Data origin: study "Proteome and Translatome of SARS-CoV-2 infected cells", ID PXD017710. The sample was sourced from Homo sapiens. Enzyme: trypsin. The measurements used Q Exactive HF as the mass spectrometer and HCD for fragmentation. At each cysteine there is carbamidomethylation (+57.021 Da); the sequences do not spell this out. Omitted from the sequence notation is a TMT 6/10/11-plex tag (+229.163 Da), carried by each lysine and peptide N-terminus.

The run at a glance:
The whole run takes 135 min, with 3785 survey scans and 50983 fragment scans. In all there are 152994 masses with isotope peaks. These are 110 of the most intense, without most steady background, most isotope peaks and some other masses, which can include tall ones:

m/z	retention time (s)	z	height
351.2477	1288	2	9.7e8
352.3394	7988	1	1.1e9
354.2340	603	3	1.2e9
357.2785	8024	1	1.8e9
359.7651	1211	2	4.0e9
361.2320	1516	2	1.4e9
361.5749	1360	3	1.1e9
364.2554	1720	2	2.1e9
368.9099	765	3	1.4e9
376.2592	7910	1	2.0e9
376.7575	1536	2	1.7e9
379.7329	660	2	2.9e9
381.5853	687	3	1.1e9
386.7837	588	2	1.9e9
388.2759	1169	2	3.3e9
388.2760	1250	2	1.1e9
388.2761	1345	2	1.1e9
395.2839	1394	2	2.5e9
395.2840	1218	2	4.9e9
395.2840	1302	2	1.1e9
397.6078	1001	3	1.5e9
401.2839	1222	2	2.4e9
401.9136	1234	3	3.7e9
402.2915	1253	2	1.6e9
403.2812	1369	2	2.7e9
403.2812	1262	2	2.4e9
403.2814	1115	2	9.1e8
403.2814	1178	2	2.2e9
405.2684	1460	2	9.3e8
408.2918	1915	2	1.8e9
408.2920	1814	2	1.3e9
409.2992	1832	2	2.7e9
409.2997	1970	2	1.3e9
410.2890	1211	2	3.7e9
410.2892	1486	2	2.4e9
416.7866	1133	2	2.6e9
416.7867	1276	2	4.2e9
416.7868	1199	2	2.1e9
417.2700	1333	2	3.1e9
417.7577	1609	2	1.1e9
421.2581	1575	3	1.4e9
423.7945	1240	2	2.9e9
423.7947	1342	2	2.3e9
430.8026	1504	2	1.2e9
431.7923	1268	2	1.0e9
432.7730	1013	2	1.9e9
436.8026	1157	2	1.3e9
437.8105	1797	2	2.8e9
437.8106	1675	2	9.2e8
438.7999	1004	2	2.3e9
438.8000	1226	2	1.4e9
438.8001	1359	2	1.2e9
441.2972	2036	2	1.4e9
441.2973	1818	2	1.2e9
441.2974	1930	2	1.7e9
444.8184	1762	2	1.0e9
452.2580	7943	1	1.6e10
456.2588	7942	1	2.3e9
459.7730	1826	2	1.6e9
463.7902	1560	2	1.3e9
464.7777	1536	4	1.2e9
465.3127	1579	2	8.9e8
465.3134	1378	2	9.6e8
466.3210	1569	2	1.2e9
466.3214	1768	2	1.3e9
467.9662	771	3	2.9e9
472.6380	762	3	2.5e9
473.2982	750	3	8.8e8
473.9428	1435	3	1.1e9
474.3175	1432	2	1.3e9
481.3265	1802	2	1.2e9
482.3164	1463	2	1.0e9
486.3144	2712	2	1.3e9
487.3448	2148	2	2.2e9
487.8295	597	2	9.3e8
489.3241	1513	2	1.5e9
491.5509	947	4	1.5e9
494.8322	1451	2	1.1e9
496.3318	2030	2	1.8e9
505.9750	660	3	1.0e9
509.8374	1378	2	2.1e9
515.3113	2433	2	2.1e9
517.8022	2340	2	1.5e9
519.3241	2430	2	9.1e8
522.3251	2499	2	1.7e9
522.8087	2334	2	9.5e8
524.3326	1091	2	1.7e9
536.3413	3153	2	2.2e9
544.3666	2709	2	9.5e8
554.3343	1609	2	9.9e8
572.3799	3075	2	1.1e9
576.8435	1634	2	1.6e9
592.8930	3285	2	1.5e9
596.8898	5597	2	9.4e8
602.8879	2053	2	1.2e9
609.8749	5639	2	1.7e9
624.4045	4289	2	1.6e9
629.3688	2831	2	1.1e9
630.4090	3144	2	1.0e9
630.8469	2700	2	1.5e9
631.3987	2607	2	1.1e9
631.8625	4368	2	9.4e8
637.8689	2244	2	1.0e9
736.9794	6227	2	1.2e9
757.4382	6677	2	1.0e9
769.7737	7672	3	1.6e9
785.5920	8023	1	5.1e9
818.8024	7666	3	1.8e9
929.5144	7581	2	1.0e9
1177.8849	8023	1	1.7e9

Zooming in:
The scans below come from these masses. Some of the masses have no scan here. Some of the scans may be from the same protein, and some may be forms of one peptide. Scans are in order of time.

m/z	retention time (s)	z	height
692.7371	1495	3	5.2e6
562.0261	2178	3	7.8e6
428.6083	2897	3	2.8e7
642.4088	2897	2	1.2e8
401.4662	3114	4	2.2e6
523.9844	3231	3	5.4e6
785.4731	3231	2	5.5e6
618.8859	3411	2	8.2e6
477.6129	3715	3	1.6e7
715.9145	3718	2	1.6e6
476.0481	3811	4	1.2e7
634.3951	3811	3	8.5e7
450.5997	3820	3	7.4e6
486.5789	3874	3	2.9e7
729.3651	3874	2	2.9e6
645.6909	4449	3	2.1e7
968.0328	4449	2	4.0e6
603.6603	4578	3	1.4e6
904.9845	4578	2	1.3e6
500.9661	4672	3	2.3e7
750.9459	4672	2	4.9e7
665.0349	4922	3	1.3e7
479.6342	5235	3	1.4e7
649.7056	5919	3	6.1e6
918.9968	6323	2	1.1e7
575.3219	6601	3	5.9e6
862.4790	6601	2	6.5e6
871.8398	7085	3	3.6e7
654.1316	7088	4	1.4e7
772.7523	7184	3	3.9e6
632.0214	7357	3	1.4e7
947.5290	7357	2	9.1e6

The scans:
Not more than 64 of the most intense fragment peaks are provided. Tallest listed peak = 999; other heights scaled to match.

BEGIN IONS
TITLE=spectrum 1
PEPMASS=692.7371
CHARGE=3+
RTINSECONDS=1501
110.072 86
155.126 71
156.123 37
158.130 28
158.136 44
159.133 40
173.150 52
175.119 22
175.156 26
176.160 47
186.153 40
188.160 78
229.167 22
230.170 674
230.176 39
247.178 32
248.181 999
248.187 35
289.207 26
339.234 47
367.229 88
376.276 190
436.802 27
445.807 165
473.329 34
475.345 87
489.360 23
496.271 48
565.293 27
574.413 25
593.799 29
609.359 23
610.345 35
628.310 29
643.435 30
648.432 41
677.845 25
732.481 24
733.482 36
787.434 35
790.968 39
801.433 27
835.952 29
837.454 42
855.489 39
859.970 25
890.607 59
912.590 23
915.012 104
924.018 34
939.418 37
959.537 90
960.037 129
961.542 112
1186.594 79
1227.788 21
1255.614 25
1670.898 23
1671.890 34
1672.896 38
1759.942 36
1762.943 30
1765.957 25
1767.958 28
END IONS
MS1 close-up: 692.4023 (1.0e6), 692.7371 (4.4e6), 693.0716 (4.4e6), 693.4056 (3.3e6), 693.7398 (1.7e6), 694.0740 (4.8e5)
Proposed peptide: no peptide assigned

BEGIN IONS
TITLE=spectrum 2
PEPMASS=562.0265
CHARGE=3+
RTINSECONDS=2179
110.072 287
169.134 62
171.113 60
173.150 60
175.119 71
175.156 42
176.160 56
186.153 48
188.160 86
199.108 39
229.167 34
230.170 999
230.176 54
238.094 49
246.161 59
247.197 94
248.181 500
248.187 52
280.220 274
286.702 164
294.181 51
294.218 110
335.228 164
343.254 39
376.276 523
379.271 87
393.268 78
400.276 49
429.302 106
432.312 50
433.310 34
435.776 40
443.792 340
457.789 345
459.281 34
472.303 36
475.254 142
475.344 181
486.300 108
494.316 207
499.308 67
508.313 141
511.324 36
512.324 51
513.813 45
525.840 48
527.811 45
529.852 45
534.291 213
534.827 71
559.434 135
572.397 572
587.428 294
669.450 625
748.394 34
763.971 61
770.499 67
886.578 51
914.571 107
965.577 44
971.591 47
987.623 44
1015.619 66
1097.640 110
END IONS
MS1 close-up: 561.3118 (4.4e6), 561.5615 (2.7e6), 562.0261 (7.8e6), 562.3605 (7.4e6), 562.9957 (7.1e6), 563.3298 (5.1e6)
Proposed peptide: KPTETPPVK (0.99)
Protein: Transforming acidic coiled-coil-containing protein 2 (TACC2, O95359)
Fragment annotation:
- whole tag, 230.170
- y4, 669.450
- y3, 572.397
- y1, 376.276
- b4^2, 457.789
- b1, 587.428
- y2, 475.344
- y3^2, 286.702
- y4^2, 335.228
- b5^2, 508.313
- a1, 559.434
- b1^2, 294.218
- y8, 1097.640
- b4, 914.571
- b3^2, 393.268
- y5, 770.499
- b5-18^2, 499.308
- b5, 1015.619
- internal-PT-28, 171.113
- a4, 886.578
- internal-PPV, 294.181
- a5, 987.623
- internal-PT, 199.108

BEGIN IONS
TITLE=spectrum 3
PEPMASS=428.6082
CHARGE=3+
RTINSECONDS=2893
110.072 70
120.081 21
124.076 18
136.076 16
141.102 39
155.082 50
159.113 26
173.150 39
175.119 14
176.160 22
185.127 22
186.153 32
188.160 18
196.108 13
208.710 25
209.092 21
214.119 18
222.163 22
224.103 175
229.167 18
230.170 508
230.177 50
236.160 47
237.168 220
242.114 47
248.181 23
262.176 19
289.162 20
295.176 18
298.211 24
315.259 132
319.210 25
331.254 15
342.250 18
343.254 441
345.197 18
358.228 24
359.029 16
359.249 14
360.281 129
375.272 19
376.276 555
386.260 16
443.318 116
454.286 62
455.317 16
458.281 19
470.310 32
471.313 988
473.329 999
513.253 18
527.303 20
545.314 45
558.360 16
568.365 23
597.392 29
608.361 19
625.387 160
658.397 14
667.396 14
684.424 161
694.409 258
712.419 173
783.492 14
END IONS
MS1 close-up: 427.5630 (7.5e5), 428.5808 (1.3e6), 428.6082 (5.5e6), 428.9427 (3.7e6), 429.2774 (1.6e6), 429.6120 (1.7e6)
Proposed peptide: LQPGSVPK (0.99)
Protein: Calponin-2 (CNN2, Q99439)
Fragment annotation:
- y2, 473.329
- b2, 471.313
- y1, 376.276
- whole tag, 230.170
- b1, 343.254
- b5-18, 694.409
- y2^2, 237.168
- internal-PGS-18, 224.103
- b5, 712.419
- a5, 684.424
- b4, 625.387
- a1, 315.259
- a2, 443.318
- b2-17, 454.286
- internal-PG, 155.082
- internal-PGS, 242.114
- a4, 597.392
- b3, 568.365
- b4-17, 608.361
- y2-18, 455.317
- y1-17, 359.249

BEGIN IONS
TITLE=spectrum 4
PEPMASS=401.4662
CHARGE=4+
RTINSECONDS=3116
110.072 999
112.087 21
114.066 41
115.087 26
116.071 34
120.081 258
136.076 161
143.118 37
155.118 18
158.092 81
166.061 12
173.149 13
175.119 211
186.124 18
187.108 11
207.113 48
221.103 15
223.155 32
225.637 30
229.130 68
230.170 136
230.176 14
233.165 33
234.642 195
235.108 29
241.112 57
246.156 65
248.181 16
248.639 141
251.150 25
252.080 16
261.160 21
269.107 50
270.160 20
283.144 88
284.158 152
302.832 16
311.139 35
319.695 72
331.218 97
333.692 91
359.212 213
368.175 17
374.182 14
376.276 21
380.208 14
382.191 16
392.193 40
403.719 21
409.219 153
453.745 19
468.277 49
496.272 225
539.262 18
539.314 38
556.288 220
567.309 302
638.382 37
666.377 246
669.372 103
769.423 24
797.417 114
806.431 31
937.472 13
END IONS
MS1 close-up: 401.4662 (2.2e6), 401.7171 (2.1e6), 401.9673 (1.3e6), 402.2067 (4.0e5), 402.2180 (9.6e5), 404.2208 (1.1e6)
Proposed peptide: EHAVMHLFYAR (0.99)
Protein: Leucine--tRNA ligase, mitochondrial (LARS2, Q15031)
Fragment annotation:
- immonium H, 110.072
- b3, 567.309
- immonium F, 120.081
- b4, 666.377
- b2, 496.272
- y4, 556.288
- b1, 359.212
- y1, 175.119
- immonium Y, 136.076
- y3, 409.219
- b3^2, 284.158
- b2^2, 248.639
- whole tag, 230.170
- b5, 797.417
- y5, 669.372
- a1, 331.218
- b4^2, 333.692
- internal-FY-28, 283.144
- y1-17, 158.092
- y2-17, 229.130
- y2, 246.156
- internal-MH-28, 241.112
- internal-MH, 269.107
- a2, 468.277
- internal-YA-28, 207.113
- y3-17, 392.193
- a3, 539.314
- a4, 638.382
- internal-FY, 311.139
- internal-LF-28, 233.165
- internal-HL-28, 223.155
- y6, 806.431
- internal-YA, 235.108
- internal-HL, 251.150
- a5, 769.423
- internal-LF, 261.160
- y6^2, 403.719
- immonium R-17, 112.087
- y4-17, 539.262
- internal-VMH, 368.175
- internal-MHL, 382.191
- y7, 937.472

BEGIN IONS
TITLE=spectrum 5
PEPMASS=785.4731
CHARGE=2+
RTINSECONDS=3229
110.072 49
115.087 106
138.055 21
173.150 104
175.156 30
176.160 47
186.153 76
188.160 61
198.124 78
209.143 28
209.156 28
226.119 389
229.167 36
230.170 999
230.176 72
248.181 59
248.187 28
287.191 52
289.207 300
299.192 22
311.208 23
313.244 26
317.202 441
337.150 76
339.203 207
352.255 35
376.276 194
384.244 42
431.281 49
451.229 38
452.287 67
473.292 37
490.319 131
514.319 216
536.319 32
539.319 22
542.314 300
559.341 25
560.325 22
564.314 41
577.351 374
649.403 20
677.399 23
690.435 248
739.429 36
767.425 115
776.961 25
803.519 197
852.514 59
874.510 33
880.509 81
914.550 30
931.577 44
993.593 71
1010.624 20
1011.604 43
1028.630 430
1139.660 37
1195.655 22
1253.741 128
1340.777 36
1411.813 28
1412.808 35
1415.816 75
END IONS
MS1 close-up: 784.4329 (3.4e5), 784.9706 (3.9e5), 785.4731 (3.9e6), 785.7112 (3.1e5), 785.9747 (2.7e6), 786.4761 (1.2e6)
Proposed peptide: SPQPQLLSNK (0.99)
Protein: Leucine--tRNA ligase, mitochondrial (LARS2, Q15031)
Fragment annotation:
- whole tag, 230.170
- b1, 317.202
- y7, 1028.630
- internal-PQ, 226.119
- y3, 577.351
- b3, 542.314
- a1, 289.207
- y4, 690.435
- a3, 514.319
- internal-PQL, 339.203
- y5, 803.519
- y1, 376.276
- y2, 490.319
- y9, 1253.741
- b5, 767.425
- b6, 880.509
- internal-PQ-28, 198.124
- b7, 993.593
- internal-PQLL, 452.287
- a6, 852.514
- y6, 931.577
- y7-17, 1011.604
- internal-PQPQL, 564.314
- internal-PQPQ, 451.229
- y8-17, 1139.660
- y2-17, 473.292
- a5, 739.429
- y6-17, 914.550
- y3-18, 559.341
- precursor-17^2, 776.961
- internal-PQPQLL, 677.399
- internal-PQLLS, 539.319
- y3-17, 560.325
- y7-18, 1010.624

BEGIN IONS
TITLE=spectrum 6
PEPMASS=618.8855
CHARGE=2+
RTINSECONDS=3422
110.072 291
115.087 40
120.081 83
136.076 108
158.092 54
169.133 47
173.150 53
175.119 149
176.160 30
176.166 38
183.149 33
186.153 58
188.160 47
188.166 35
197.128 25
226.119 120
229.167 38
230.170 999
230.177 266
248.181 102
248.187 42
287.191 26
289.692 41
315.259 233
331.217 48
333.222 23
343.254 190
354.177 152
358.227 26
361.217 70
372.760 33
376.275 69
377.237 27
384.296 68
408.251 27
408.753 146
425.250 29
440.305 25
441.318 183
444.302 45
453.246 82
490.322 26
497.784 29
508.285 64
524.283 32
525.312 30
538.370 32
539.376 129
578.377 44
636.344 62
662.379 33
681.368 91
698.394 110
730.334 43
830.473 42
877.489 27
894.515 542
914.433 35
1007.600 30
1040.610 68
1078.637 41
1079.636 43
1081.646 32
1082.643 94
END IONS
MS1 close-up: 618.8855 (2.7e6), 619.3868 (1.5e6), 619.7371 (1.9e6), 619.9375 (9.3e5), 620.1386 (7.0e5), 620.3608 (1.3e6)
Proposed peptide: IPVPQQVAR (0.98)
Protein: Leucine--tRNA ligase, mitochondrial (LARS2, Q15031)
Fragment annotation:
- whole tag, 230.170
- y8, 894.515
- a1, 315.259
- b1, 343.254
- internal-PQQ, 354.177
- y1, 175.119
- b3, 539.376
- y6, 698.394
- y6-17, 681.368
- internal-VPQQ, 453.246
- y1-17, 158.092
- internal-PQQVA, 524.283
- y8-17, 877.489
- b2, 440.305

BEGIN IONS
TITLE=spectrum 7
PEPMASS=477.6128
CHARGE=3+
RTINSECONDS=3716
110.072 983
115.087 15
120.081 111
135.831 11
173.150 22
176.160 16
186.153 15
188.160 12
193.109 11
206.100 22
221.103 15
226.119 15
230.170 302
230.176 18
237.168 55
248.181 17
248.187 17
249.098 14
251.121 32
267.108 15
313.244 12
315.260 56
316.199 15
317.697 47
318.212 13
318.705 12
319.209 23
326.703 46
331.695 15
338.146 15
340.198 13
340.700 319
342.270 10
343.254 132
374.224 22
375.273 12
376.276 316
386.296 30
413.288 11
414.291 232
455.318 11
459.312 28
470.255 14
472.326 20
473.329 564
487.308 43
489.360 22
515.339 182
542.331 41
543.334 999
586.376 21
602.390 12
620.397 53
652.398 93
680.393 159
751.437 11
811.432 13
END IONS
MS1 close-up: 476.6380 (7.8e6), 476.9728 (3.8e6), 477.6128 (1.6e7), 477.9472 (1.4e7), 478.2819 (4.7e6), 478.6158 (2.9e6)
Proposed peptide: LAEHMFPK (0.99)
Protein: Armadillo repeat-containing X-linked protein 3 (ARMCX3, Q9UH62)
Fragment annotation:
- b3, 543.334
- immonium H, 110.072
- y2, 473.329
- b4^2, 340.700
- y1, 376.276
- whole tag, 230.170
- b2, 414.291
- a3, 515.339
- b4, 680.393
- b1, 343.254
- immonium F, 120.081
- a4, 652.398
- a1, 315.260
- y2^2, 237.168
- y3, 620.397
- a2, 386.296
- internal-EH, 267.108
- internal-AEH, 338.146
- b4-18^2, 331.695
- internal-EH-18, 249.098
- b5, 811.432
- y3-18, 602.390
- y2-18, 455.318
- y4, 751.437

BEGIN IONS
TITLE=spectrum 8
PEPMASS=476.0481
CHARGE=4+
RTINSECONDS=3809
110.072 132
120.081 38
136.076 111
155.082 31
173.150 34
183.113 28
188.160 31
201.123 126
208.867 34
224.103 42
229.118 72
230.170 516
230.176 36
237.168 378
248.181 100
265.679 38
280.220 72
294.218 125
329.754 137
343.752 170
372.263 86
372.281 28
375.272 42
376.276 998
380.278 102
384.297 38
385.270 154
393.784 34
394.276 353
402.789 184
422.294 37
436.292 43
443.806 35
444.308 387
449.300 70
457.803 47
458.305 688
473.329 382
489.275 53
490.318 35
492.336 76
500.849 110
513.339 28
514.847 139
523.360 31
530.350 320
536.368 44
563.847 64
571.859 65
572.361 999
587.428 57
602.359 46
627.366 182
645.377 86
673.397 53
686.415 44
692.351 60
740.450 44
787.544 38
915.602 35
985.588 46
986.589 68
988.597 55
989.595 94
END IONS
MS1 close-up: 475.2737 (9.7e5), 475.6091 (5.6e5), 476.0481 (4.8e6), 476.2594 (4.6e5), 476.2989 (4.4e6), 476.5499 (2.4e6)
Proposed peptide: KVTQLDLDGPK (0.99)
Protein: 28 kDa heat- and acid-stable phosphoprotein (PDAP1, Q13442)
Fragment annotation:
- b6^2, 572.361
- y1, 376.276
- b4^2, 458.305
- whole tag, 230.170
- y2, 473.329
- y2^2, 237.168
- b3^2, 394.276
- y3, 530.350
- y4-18, 627.366
- b2^2, 343.752
- b3-18^2, 385.270
- b5^2, 514.847
- internal-VT, 201.123
- b1^2, 294.218
- y4, 645.377
- internal-LD, 229.118
- b4-18^2, 449.300
- b6-17^2, 563.847
- b1, 587.428
- b8^2, 686.415
- y5-18, 740.450
- b3, 787.544
- y3^2, 265.679
- b4, 915.602
- internal-GP, 155.082
- internal-VT-18, 183.113

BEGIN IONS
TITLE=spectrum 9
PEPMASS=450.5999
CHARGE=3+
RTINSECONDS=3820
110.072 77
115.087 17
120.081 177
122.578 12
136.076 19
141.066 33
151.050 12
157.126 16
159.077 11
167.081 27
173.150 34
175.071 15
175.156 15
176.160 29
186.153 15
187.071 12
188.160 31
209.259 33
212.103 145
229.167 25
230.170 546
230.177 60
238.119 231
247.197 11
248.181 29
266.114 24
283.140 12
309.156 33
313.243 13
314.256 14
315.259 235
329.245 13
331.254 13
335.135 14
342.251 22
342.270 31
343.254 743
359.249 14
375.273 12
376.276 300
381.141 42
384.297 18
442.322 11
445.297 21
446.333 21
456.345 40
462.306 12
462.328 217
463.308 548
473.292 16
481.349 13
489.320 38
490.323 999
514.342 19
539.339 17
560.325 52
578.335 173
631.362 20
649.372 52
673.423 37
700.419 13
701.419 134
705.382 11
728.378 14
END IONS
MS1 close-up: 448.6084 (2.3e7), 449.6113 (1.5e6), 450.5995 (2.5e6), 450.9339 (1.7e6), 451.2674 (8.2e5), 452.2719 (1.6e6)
Proposed peptide: LFPNADSK (0.99)
Protein: Mitogen-activated protein kinase 1 (MAPK1, P28482)
Fragment annotation:
- b2, 490.323
- b1, 343.254
- y2, 463.308
- whole tag, 230.170
- y1, 376.276
- a1, 315.259
- a2, 462.328
- immonium F, 120.081
- y3, 578.335
- internal-PN, 212.103
- b4, 701.419
- y4, 649.372
- y3-18, 560.325
- a4, 673.423
- y2-18, 445.297
- y4-18, 631.362
- y1-17, 359.249
- internal-AD, 187.071
- internal-PNA, 283.140
- internal-AD-28, 159.077

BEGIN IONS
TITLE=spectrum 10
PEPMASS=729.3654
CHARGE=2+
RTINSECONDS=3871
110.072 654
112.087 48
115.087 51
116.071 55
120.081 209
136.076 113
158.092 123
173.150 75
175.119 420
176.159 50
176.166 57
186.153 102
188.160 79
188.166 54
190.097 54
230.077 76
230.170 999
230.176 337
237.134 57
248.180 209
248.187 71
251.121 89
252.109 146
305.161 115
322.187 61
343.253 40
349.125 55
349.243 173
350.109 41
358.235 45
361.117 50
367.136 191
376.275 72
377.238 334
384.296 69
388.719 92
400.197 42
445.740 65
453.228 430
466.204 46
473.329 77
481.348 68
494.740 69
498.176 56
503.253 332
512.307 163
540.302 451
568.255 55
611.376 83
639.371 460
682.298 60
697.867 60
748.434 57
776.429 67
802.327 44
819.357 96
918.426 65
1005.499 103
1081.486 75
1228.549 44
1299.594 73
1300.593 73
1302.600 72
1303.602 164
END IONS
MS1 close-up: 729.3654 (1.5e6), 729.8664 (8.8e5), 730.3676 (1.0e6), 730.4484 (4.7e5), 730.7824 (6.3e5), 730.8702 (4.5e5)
Proposed peptide: FYVHNDMFR (0.99)
Protein: Ras GTPase-activating protein-binding protein 2 (G3BP2, Q9UN86)
Fragment annotation:
- whole tag, 230.170
- immonium H, 110.072
- b3, 639.371
- b2, 540.302
- y3, 453.228
- y1, 175.119
- b1, 377.238
- b6^2, 503.253
- immonium F, 120.081
- internal-HND, 367.136
- a1, 349.243
- a2, 512.307
- internal-HN, 252.109
- y1-17, 158.092
- y2-17, 305.161
- immonium Y, 136.076
- b6, 1005.499
- y6, 819.357
- b4^2, 388.719
- a3, 611.376
- internal-ND, 230.077
- y8, 1081.486
- b6-17^2, 494.740
- b4, 776.429
- y7, 918.426
- b5^2, 445.740
- y2, 322.187
- y5, 682.298
- internal-VH, 237.134
- a4, 748.434
- internal-HNDM, 498.176
- y4, 568.255
- internal-NDM, 361.117
- immonium R-17, 112.087
- internal-VHND, 466.204
- y6-17, 802.327
- internal-YVH, 400.197

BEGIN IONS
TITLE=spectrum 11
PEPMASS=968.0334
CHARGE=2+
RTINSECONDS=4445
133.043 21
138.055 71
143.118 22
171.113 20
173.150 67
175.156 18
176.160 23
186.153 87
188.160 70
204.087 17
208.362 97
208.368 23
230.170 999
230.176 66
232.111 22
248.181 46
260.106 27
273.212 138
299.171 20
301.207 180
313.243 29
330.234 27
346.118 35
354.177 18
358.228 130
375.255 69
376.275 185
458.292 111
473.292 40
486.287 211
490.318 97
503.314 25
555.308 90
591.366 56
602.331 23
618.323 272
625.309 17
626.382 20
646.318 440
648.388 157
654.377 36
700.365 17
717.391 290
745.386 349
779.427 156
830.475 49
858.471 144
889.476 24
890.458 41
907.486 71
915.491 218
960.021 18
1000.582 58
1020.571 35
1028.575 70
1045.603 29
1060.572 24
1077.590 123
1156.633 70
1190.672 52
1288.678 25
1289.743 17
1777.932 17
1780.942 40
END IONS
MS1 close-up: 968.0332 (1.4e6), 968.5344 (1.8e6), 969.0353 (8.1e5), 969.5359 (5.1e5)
Proposed peptide: AGQCVIGLQMGTNK (0.99)
Protein: Calponin-2 (CNN2, Q99439)
Fragment annotation:
- whole tag, 230.170
- b4, 646.318
- b5, 745.386
- a5, 717.391
- a4, 618.323
- b7, 915.491
- b3, 486.287
- y1, 376.275
- b1, 301.207
- y4, 648.388
- y5, 779.427
- b6, 858.471
- a1, 273.212
- b2, 358.228
- y8, 1077.590
- a3, 458.292
- y2, 490.318
- y6, 907.486
- b9, 1156.633
- b8, 1028.575
- a8, 1000.582
- y3, 591.366
- y9, 1190.672
- a6, 830.475
- y6-17, 890.458
- y2-17, 473.292
- y7, 1020.571
- internal-GQC, 346.118
- a2, 330.234
- internal-CV, 260.106
- y6-18, 889.476
- y8-17, 1060.572
- internal-CV-28, 232.111
- internal-IG-28, 143.118
- immonium C(cam), 133.043
- internal-IG, 171.113
- internal-GLQ, 299.171
- y10, 1289.743

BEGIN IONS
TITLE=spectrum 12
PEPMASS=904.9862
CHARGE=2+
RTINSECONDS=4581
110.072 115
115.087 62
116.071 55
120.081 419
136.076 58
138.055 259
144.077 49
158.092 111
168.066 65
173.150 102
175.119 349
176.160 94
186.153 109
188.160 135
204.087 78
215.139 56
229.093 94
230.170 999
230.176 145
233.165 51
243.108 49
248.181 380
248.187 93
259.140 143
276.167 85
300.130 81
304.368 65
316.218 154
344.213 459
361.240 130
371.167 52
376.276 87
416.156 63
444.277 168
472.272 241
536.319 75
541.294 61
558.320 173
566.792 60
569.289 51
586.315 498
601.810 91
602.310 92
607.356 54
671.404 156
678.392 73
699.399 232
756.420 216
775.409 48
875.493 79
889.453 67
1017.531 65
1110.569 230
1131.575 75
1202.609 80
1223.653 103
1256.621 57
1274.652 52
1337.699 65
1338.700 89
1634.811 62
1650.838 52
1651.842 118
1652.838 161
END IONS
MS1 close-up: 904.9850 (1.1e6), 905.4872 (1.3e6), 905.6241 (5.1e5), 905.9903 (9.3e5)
Proposed peptide: NQNIGFNNAAFITR (0.99)
Protein: GDP-Man:Man(3)GlcNAc(2)-PP-Dol alpha-1,2-mannosyltransferase (ALG11, Q2TAA5)
Fragment annotation:
- whole tag, 230.170
- b3, 586.315
- b1, 344.213
- immonium F, 120.081
- y1, 175.119
- b2, 472.272
- b4, 699.399
- y10, 1110.569
- b5, 756.420
- a3, 558.320
- a2, 444.277
- a4, 671.404
- a1, 316.218
- y2-17, 259.140
- y1-17, 158.092
- y11, 1223.653
- internal-NN, 229.093
- y12 iso1, 1338.700
- y2, 276.167
- internal-NNA, 300.130
- b9, 1202.609
- y4, 536.319
- b8, 1131.575
- y6, 678.392
- y8-17, 889.453
- y12, 1337.699
- b7, 1017.531
- b10-17, 1256.621
- internal-IT, 215.139
- y5, 607.356
- internal-NNAA, 371.167
- b3-17, 569.289
- internal-QN, 243.108
- y7-17, 775.409

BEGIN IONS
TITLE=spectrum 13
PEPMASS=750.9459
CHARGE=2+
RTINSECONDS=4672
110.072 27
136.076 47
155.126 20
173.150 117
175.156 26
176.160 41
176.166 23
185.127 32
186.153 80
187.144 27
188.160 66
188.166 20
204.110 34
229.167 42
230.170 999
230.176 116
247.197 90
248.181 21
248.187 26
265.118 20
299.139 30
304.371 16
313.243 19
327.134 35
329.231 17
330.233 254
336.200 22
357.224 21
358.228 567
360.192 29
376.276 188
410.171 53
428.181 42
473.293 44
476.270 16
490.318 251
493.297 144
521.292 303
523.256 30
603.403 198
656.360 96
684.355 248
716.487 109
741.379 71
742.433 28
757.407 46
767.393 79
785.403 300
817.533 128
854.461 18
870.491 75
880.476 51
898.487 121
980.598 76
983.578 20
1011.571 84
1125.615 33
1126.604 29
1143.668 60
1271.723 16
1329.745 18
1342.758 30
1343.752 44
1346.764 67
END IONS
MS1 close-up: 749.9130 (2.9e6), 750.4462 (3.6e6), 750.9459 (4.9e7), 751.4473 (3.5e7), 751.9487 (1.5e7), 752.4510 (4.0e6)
Proposed peptide: QYYTLLNK (0.99)
Protein: Ras GTPase-activating protein-binding protein 2 (G3BP2, Q9UN86)
Fragment annotation:
- whole tag, 230.170
- b1, 358.228
- b2, 521.292
- b4, 785.403
- a1, 330.233
- y2, 490.318
- b3, 684.355
- y3, 603.403
- y1, 376.276
- a2, 493.297
- y5, 817.533
- b5, 898.487
- y4, 716.487
- a3, 656.360
- b6, 1011.571
- b4-18, 767.393
- y6, 980.598
- a5, 870.491
- y7, 1143.668
- internal-YYT-18, 410.171
- b5-18, 880.476
- immonium Y, 136.076
- a4, 757.407
- y2-17, 473.293
- internal-YYT, 428.181
- internal-YY, 327.134
- b7, 1125.615
- internal-YY-28, 299.139
- precursor-17^2, 742.433
- a6, 983.578
- internal-YT, 265.118

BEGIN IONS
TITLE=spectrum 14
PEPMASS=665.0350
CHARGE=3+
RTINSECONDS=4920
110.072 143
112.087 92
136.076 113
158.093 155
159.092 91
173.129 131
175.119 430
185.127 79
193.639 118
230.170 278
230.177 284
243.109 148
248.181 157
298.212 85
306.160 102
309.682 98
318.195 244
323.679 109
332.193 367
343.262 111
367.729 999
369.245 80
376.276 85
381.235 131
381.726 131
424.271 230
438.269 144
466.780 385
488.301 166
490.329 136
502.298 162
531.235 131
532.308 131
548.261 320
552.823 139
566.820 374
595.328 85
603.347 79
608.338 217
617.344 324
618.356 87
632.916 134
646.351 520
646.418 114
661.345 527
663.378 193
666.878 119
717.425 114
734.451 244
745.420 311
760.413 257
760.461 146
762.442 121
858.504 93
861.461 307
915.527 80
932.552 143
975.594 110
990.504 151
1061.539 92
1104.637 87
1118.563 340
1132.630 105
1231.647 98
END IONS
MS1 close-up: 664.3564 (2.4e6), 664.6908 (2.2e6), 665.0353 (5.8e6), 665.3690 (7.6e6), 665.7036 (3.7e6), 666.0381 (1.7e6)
Proposed peptide: RYNVLGAETVLNQMR (0.99)
Protein: Heterogeneous nuclear ribonucleoprotein U-like protein 2 (HNRNPUL2, Q1KMD3)
Fragment annotation:
- y5, 661.345
- b3-17, 646.351
- y1, 175.119
- b6^2, 466.780
- b8^2, 566.820
- b3^2, 332.193
- y10, 1118.563
- b9^2, 617.344
- y4, 548.261
- b4-17, 745.420
- y7, 861.461
- whole tag, 230.170
- y6, 760.413
- a4, 734.451
- b9-18^2, 608.338
- b3, 663.378
- b7^2, 502.298
- y1-17, 158.093
- y8, 990.504
- internal-NQ, 243.109
- b5^2, 438.269
- b6, 932.552
- y4-17, 531.235
- b2-17, 532.308
- b4^2, 381.726
- b4, 762.442
- b10^2, 666.878
- b1^2, 193.639
- immonium Y, 136.076
- b3-17^2, 323.679
- b8, 1132.630
- y2, 306.160
- y11, 1231.647
- b5-17, 858.504
- y9, 1061.539
- immonium R-17, 112.087
- a8, 1104.637
- b6-17, 915.527

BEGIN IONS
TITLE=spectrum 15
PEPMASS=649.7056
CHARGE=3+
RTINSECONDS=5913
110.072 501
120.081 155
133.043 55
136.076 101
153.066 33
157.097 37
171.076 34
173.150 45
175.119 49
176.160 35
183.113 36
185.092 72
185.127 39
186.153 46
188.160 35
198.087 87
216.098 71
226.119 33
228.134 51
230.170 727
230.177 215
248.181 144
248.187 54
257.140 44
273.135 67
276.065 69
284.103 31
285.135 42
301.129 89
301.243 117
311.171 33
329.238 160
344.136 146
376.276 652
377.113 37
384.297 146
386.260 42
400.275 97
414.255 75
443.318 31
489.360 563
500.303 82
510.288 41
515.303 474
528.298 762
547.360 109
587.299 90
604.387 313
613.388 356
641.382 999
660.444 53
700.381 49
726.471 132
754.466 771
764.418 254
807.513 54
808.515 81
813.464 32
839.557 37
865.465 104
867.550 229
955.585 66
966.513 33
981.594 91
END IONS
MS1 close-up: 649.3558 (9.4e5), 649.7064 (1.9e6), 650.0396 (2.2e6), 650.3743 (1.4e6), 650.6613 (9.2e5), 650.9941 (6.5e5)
Proposed peptide: PSNLLLNTTCDLK (0.50); PSNLLINTTCDLK (0.50)
These differ only by I and L, which have the same mass.
Protein: Mitogen-activated protein kinase 1 (MAPK1, P28482) (or a close relative)
Fragment annotation (best match):
- b4, 641.382
- b5, 754.466
- b3, 528.298
- whole tag, 230.170
- y1, 376.276
- y2, 489.360
- a4, 613.388
- y3, 604.387
- y4, 764.418
- b6, 867.550
- a5, 726.471
- y5, 865.465
- b7, 981.594
- internal-NT-18, 198.087
- a3, 500.303
- b2, 414.255
- internal-NT, 216.098
- internal-CD, 276.065
- immonium C(cam), 133.043
- internal-NL, 228.134
- a2, 386.260
- b3-18, 510.288
- internal-TCD, 377.113
- a6, 839.557
- y6, 966.513

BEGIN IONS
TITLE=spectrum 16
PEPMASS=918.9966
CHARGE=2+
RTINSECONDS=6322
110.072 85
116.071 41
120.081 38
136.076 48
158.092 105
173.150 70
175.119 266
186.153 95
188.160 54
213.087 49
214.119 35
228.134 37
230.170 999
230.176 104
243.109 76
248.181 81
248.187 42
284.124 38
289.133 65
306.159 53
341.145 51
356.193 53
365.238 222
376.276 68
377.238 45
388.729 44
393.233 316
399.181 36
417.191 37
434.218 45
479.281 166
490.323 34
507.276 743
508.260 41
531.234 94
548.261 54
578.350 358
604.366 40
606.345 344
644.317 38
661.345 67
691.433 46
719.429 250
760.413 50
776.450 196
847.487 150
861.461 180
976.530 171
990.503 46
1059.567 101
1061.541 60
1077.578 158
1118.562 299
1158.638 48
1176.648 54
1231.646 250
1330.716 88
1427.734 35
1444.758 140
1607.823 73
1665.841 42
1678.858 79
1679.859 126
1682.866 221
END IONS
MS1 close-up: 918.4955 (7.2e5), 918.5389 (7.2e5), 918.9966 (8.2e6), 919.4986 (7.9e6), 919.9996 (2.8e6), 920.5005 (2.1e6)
Against scan 14, this peptide measures about 156.10 Da lighter. Recurring here: scan 14's y4, y5, y6, y7, y8, y9, y10 and y11. Shifted by that mass: scan 14's b3 to 507.276 (b2 here), b4 to 606.345 (b3 here), b6 to 776.450 (b5 here), b8 to 976.530 (b7 here).
Proposed peptide: YNVLGAETVLNQMR (0.99)
Protein: Heterogeneous nuclear ribonucleoprotein U-like protein 2 (HNRNPUL2, Q1KMD3)
Fragment annotation:
- whole tag, 230.170
- b2, 507.276
- a3, 578.350
- b3, 606.345
- b1, 393.233
- y10, 1118.562
- y1, 175.119
- y11, 1231.646
- b4, 719.429
- a1, 365.238
- b5, 776.450
- y7, 861.461
- b7, 976.530
- a2, 479.281
- b8, 1077.578
- b6, 847.487
- y13, 1444.758
- y1-17, 158.092
- b8-18, 1059.567
- y4-17, 531.234
- y12, 1330.716
- internal-NQ, 243.109
- y5, 661.345
- y2-17, 289.133
- y9, 1061.541
- y4, 548.261
- b9, 1176.648
- internal-LNQ, 356.193
- y2, 306.159
- y6, 760.413
- b9-18, 1158.638
- immonium Y, 136.076
- a4, 691.433
- y8, 990.503
- y3, 434.218
- y5-17, 644.317
- y3-17, 417.191
- internal-LN, 228.134
- internal-NV, 214.119
- y13-17, 1427.734

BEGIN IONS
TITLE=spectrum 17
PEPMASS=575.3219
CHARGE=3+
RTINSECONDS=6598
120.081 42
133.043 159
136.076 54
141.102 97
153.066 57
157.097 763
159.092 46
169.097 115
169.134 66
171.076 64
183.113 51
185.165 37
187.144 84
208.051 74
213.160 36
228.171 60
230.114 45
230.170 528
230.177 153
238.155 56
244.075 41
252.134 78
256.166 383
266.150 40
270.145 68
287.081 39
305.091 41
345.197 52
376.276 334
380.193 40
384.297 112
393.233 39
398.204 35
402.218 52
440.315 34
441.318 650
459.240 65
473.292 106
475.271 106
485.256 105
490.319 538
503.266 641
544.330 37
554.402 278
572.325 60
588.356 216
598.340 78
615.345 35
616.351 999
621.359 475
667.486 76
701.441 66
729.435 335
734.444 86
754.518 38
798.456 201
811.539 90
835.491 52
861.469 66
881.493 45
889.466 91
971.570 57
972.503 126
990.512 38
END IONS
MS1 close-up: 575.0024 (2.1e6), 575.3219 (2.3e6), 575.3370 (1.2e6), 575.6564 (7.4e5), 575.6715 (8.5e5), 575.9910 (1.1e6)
Proposed peptide: DGTILCTLMNK (0.99)
Protein: Calponin-2 (CNN2, Q99439)
Fragment annotation:
- b4, 616.351
- b3, 503.266
- y2, 490.319
- whole tag, 230.170
- y3, 621.359
- b5, 729.435
- y1, 376.276
- a4, 588.356
- immonium C(cam), 133.043
- b7-18, 972.503
- y2-17, 473.292
- a3, 475.271
- b3-18, 485.256
- b6, 889.466
- y4, 734.444
- b4-18, 598.340
- a5, 701.441
- a6, 861.469
- b1, 345.197
- b2, 402.218
- y5, 835.491
- b7, 990.512

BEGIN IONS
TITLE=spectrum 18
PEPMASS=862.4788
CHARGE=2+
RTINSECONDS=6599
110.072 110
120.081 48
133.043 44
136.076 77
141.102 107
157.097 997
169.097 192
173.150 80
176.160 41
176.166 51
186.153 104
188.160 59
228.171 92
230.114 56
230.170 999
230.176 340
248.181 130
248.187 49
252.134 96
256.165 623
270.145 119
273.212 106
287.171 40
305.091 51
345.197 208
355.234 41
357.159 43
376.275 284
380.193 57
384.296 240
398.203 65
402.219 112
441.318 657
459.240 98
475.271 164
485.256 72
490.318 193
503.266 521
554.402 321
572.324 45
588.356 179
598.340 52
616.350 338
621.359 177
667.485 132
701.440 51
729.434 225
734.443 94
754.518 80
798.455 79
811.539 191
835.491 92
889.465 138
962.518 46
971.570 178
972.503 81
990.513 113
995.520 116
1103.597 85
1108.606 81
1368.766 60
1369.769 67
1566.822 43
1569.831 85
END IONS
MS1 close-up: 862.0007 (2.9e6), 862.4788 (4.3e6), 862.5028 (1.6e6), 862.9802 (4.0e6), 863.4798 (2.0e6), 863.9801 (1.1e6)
The same neutral mass as scan 17, at another charge and at about the same time. The peaks in common include scan 17's b5, b6, b7, y1, y2, y3, y4 and y5.
Proposed peptide: DGTILCTLMNK (0.99)
Protein: Calponin-2 (CNN2, Q99439)
Fragment annotation:
- whole tag, 230.170
- b3, 503.266
- b4, 616.350
- y1, 376.275
- b5, 729.434
- b1, 345.197
- y2, 490.318
- a4, 588.356
- y3, 621.359
- a3, 475.271
- b6, 889.465
- y6, 995.520
- b7, 990.513
- b2, 402.219
- y4, 734.443
- y5, 835.491
- b8, 1103.597
- b7-18, 972.503
- y7, 1108.606
- b3-18, 485.256
- b4-18, 598.340
- a5, 701.440
- a7, 962.518
- immonium C(cam), 133.043

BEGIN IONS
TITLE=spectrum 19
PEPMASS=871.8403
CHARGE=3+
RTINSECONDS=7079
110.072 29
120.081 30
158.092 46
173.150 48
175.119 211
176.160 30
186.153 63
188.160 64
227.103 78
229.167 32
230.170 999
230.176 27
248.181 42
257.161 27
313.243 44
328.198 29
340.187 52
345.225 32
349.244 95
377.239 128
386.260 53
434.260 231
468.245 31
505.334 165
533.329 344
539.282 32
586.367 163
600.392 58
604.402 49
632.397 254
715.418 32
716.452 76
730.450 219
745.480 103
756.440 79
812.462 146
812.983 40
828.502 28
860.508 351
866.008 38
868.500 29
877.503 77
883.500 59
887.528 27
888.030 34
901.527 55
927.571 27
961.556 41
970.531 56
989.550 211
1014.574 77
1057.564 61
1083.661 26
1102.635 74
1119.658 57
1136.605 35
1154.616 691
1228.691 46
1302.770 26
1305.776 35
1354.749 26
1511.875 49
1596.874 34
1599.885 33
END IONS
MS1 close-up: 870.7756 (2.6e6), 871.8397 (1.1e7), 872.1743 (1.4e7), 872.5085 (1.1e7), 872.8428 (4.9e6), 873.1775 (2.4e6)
Proposed peptide: FGVVLDEIKPSSAPELQAVR (0.99)
Protein: Coatomer subunit epsilon (COPE, O14579)
Fragment annotation:
- whole tag, 230.170
- y11, 1154.616
- b6, 860.508
- b3, 533.329
- b4, 632.397
- b2, 434.260
- b9^2, 730.450
- b7, 989.550
- y1, 175.119
- a3, 505.334
- y5, 586.367
- y7, 812.462
- b1, 377.239
- b5, 745.480
- a1, 349.244
- y12^2, 756.440
- internal-PE, 227.103
- b15^2, 1014.574
- y14^2, 877.503
- b8, 1102.635
- y10, 1057.564
- y8, 883.500
- internal-EIK, 600.392
- y9, 970.531
- b13^2, 901.527
- internal-PEL, 340.187
- a4, 604.402
- y12, 1511.875
- y1-17, 158.092
- a7, 961.556
- y13^2, 812.983
- b12^2, 866.008
- y11-18, 1136.605
- y3, 345.225
- internal-PELQA, 539.282
- internal-DEIK, 715.418
- internal-PELQ, 468.245
- immonium F, 120.081
- y3-17, 328.198
- y14-18^2, 868.500
- y2-17, 257.161

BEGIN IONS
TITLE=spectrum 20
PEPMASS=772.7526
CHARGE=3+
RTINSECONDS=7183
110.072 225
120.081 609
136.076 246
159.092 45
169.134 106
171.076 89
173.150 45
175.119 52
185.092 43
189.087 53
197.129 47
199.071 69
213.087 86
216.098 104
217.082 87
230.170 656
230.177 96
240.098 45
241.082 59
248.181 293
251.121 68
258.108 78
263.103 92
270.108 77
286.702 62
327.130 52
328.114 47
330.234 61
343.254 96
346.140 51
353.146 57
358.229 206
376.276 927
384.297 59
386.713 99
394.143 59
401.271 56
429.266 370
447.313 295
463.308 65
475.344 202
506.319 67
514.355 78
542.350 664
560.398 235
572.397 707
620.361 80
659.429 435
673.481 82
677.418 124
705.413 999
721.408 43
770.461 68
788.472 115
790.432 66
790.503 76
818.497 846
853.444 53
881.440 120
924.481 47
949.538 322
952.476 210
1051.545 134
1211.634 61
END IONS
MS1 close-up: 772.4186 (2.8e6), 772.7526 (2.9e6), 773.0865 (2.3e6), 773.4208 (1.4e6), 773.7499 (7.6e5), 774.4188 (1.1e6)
Proposed peptide: QALYLMFDTSQESPVK as its M+1 isotope (0.99)
Protein: Transforming acidic coiled-coil-containing protein 2 (TACC2, O95359)
Fragment annotation:
- b4, 705.413
- y1, 376.276
- b5, 818.497
- y3, 572.397
- b3, 542.350
- whole tag, 230.170
- immonium F, 120.081
- y4, 659.429
- b2, 429.266
- b6, 949.538
- immonium Y, 136.076
- b1, 358.229
- y2, 475.344
- a4, 677.418
- y5, 788.472
- internal-PV-28, 169.134
- internal-SQ, 216.098
- internal-FD, 263.103
- internal-TS-18, 171.076
- internal-DT, 217.082
- a3, 514.355
- internal-QE, 258.108
- a5, 790.503
- internal-DT-18, 199.071
- y5-18, 770.461
- y3^2, 286.702
- b8, 1211.634
- a1, 330.234
- internal-MFD, 394.143
- a2, 401.271
- internal-TS, 189.087
- internal-PV, 197.129
- internal-QE-18, 240.098
- internal-SP, 185.092

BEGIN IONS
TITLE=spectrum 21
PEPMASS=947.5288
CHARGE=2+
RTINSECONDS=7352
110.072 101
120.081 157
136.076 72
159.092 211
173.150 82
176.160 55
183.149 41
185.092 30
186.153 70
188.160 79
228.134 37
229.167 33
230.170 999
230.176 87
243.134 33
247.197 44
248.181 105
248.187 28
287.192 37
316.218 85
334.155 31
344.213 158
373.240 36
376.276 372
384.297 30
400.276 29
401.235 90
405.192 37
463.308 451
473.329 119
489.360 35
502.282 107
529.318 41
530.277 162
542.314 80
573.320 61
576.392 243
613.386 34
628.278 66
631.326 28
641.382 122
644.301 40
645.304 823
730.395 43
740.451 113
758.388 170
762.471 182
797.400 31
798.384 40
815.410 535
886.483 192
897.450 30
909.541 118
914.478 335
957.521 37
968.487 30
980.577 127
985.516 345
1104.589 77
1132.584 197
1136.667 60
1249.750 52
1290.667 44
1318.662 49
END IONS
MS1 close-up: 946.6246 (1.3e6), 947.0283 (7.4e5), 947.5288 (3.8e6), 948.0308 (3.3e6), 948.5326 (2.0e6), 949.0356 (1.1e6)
Proposed peptide: NGEDLGVAFWISK (0.99)
Protein: Heterogeneous nuclear ribonucleoprotein U-like protein 2 (HNRNPUL2, Q1KMD3)
Fragment annotation:
- whole tag, 230.170
- b4, 645.304
- b6, 815.410
- y2, 463.308
- y1, 376.276
- b8, 985.516
- b7, 914.478
- y3, 576.392
- immonium W, 159.092
- b9, 1132.584
- a7, 886.483
- y4, 762.471
- b5, 758.388
- b3, 530.277
- b1, 344.213
- immonium F, 120.081
- y6, 980.577
- y5, 909.541
- a3, 502.282
- b2, 401.235
- a1, 316.218
- a9, 1104.589
- b4-17, 628.278
- y8, 1136.667
- y9, 1249.750
- b10, 1318.662
- a10, 1290.667
- a5, 730.395
- b6-17, 798.384
- a8, 957.521
- internal-GVA, 228.134
- internal-AFW, 405.192
- a2, 373.240
- internal-FW, 334.155
- b6-18, 797.400
- b8-17, 968.487
- b7-17, 897.450

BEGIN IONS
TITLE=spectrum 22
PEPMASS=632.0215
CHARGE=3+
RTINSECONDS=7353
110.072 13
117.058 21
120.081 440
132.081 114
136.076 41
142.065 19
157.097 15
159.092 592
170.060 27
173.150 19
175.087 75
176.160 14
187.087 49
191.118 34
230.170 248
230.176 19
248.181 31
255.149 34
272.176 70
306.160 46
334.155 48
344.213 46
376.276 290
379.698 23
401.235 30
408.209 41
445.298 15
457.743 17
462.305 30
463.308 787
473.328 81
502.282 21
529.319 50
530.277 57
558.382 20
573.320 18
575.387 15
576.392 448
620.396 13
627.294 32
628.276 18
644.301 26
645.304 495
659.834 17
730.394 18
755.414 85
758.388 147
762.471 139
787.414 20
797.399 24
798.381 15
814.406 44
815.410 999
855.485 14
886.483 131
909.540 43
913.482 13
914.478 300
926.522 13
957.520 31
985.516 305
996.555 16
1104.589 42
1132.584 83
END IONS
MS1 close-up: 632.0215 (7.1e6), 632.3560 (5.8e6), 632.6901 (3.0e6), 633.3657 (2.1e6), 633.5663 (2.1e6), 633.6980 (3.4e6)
Same neutral mass as scan 21, at another charge and at about the same time. Recurring here: scan 21's b7, b8, b9, y1, y2, y3, y4 and y5.
Proposed peptide: NGEDLGVAFWISK (0.99)
Protein: Heterogeneous nuclear ribonucleoprotein U-like protein 2 (HNRNPUL2, Q1KMD3)
Fragment annotation:
- b6, 815.410
- y2, 463.308
- immonium W, 159.092
- b4, 645.304
- y3, 576.392
- immonium F, 120.081
- b8, 985.516
- b7, 914.478
- y1, 376.276
- whole tag, 230.170
- b5, 758.388
- y4, 762.471
- a7, 886.483
- b9, 1132.584
- b3, 530.277
- internal-FW, 334.155
- b1, 344.213
- internal-FW-28, 306.160
- y5, 909.540
- a9, 1104.589
- b4-18, 627.294
- a8, 957.520
- b2, 401.235
- b6-18, 797.399
- a3, 502.282
- y3-18, 558.382
- a6, 787.414
- b4-17, 628.276
- a5, 730.394
- internal-GV, 157.097
- y2-18, 445.298
- b6-17, 798.381

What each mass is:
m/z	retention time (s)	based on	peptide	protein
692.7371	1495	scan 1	no label	-
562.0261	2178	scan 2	KPTETPPVK	TACC2
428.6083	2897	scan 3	LQPGSVPK	CNN2
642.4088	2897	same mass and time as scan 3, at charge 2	LQPGSVPK	CNN2
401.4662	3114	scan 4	EHAVMHLFYAR	LARS2
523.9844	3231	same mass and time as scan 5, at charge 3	SPQPQLLSNK	LARS2
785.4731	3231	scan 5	SPQPQLLSNK	LARS2
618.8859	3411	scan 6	IPVPQQVAR	LARS2
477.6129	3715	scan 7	LAEHMFPK	ARMCX3
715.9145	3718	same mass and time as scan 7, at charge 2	LAEHMFPK	ARMCX3
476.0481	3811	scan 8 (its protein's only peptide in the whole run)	KVTQLDLDGPK	PDAP1 (rests on one peptide)
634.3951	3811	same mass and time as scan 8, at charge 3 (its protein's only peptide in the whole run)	KVTQLDLDGPK	PDAP1 (rests on one peptide)
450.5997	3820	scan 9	LFPNADSK	MAPK1
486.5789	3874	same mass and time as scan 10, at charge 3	FYVHNDMFR	G3BP2
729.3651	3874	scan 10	FYVHNDMFR	G3BP2
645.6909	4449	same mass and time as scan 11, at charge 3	AGQCVIGLQMGTNK	CNN2
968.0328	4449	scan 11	AGQCVIGLQMGTNK	CNN2
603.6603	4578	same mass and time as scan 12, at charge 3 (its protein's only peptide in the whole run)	NQNIGFNNAAFITR	ALG11 (rests on one peptide)
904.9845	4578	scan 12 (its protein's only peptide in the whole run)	NQNIGFNNAAFITR	ALG11 (rests on one peptide)
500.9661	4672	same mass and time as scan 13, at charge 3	QYYTLLNK	G3BP2
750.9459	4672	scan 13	QYYTLLNK	G3BP2
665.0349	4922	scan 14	RYNVLGAETVLNQMR	HNRNPUL2
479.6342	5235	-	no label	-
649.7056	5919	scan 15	PSNLLLNTTCDLK (I or L uncertain)	MAPK1 (or a close relative)
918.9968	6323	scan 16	YNVLGAETVLNQMR	HNRNPUL2
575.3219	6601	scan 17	DGTILCTLMNK	CNN2
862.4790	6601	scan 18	DGTILCTLMNK	CNN2
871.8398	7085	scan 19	FGVVLDEIKPSSAPELQAVR	COPE
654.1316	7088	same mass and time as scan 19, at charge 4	FGVVLDEIKPSSAPELQAVR	COPE
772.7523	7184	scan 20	QALYLMFDTSQESPVK as its M+1 isotope	TACC2
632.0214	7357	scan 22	NGEDLGVAFWISK	HNRNPUL2
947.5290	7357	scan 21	NGEDLGVAFWISK	HNRNPUL2

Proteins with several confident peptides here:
- Scans 2 and 20: 2 peptides of Transforming acidic coiled-coil-containing protein 2 (TACC2, O95359). These scans cover residues 2143-2151 and 2545-2560 of its 2948 residues.
- Scans 3, 11, 17 and 18: 3 peptides of Calponin-2 (CNN2, Q99439). These scans cover residues 56-74 and 161-174 of its 309 residues.
- Scans 4, 5 and 6: 3 peptides of Leucine--tRNA ligase, mitochondrial (LARS2, Q15031). These scans cover residues 562-572, 711-720 and 853-861 of its 903 residues.
- Scans 9 and 15: 2 peptides of Mitogen-activated protein kinase 1 (MAPK1, P28482). These scans cover residues 152-164 and 278-285 of its 360 residues. 1 of the peptides could also come from a close relative.
- Scans 10 and 13: 2 peptides of Ras GTPase-activating protein-binding protein 2 (G3BP2, Q9UN86). These scans cover residues 18-25 and 124-132 of its 482 residues.
- Scans 14, 16, 21 and 22: 3 peptides of Heterogeneous nuclear ribonucleoprotein U-like protein 2 (HNRNPUL2, Q1KMD3). These scans cover residues 379-391 and 480-494 of its 747 residues.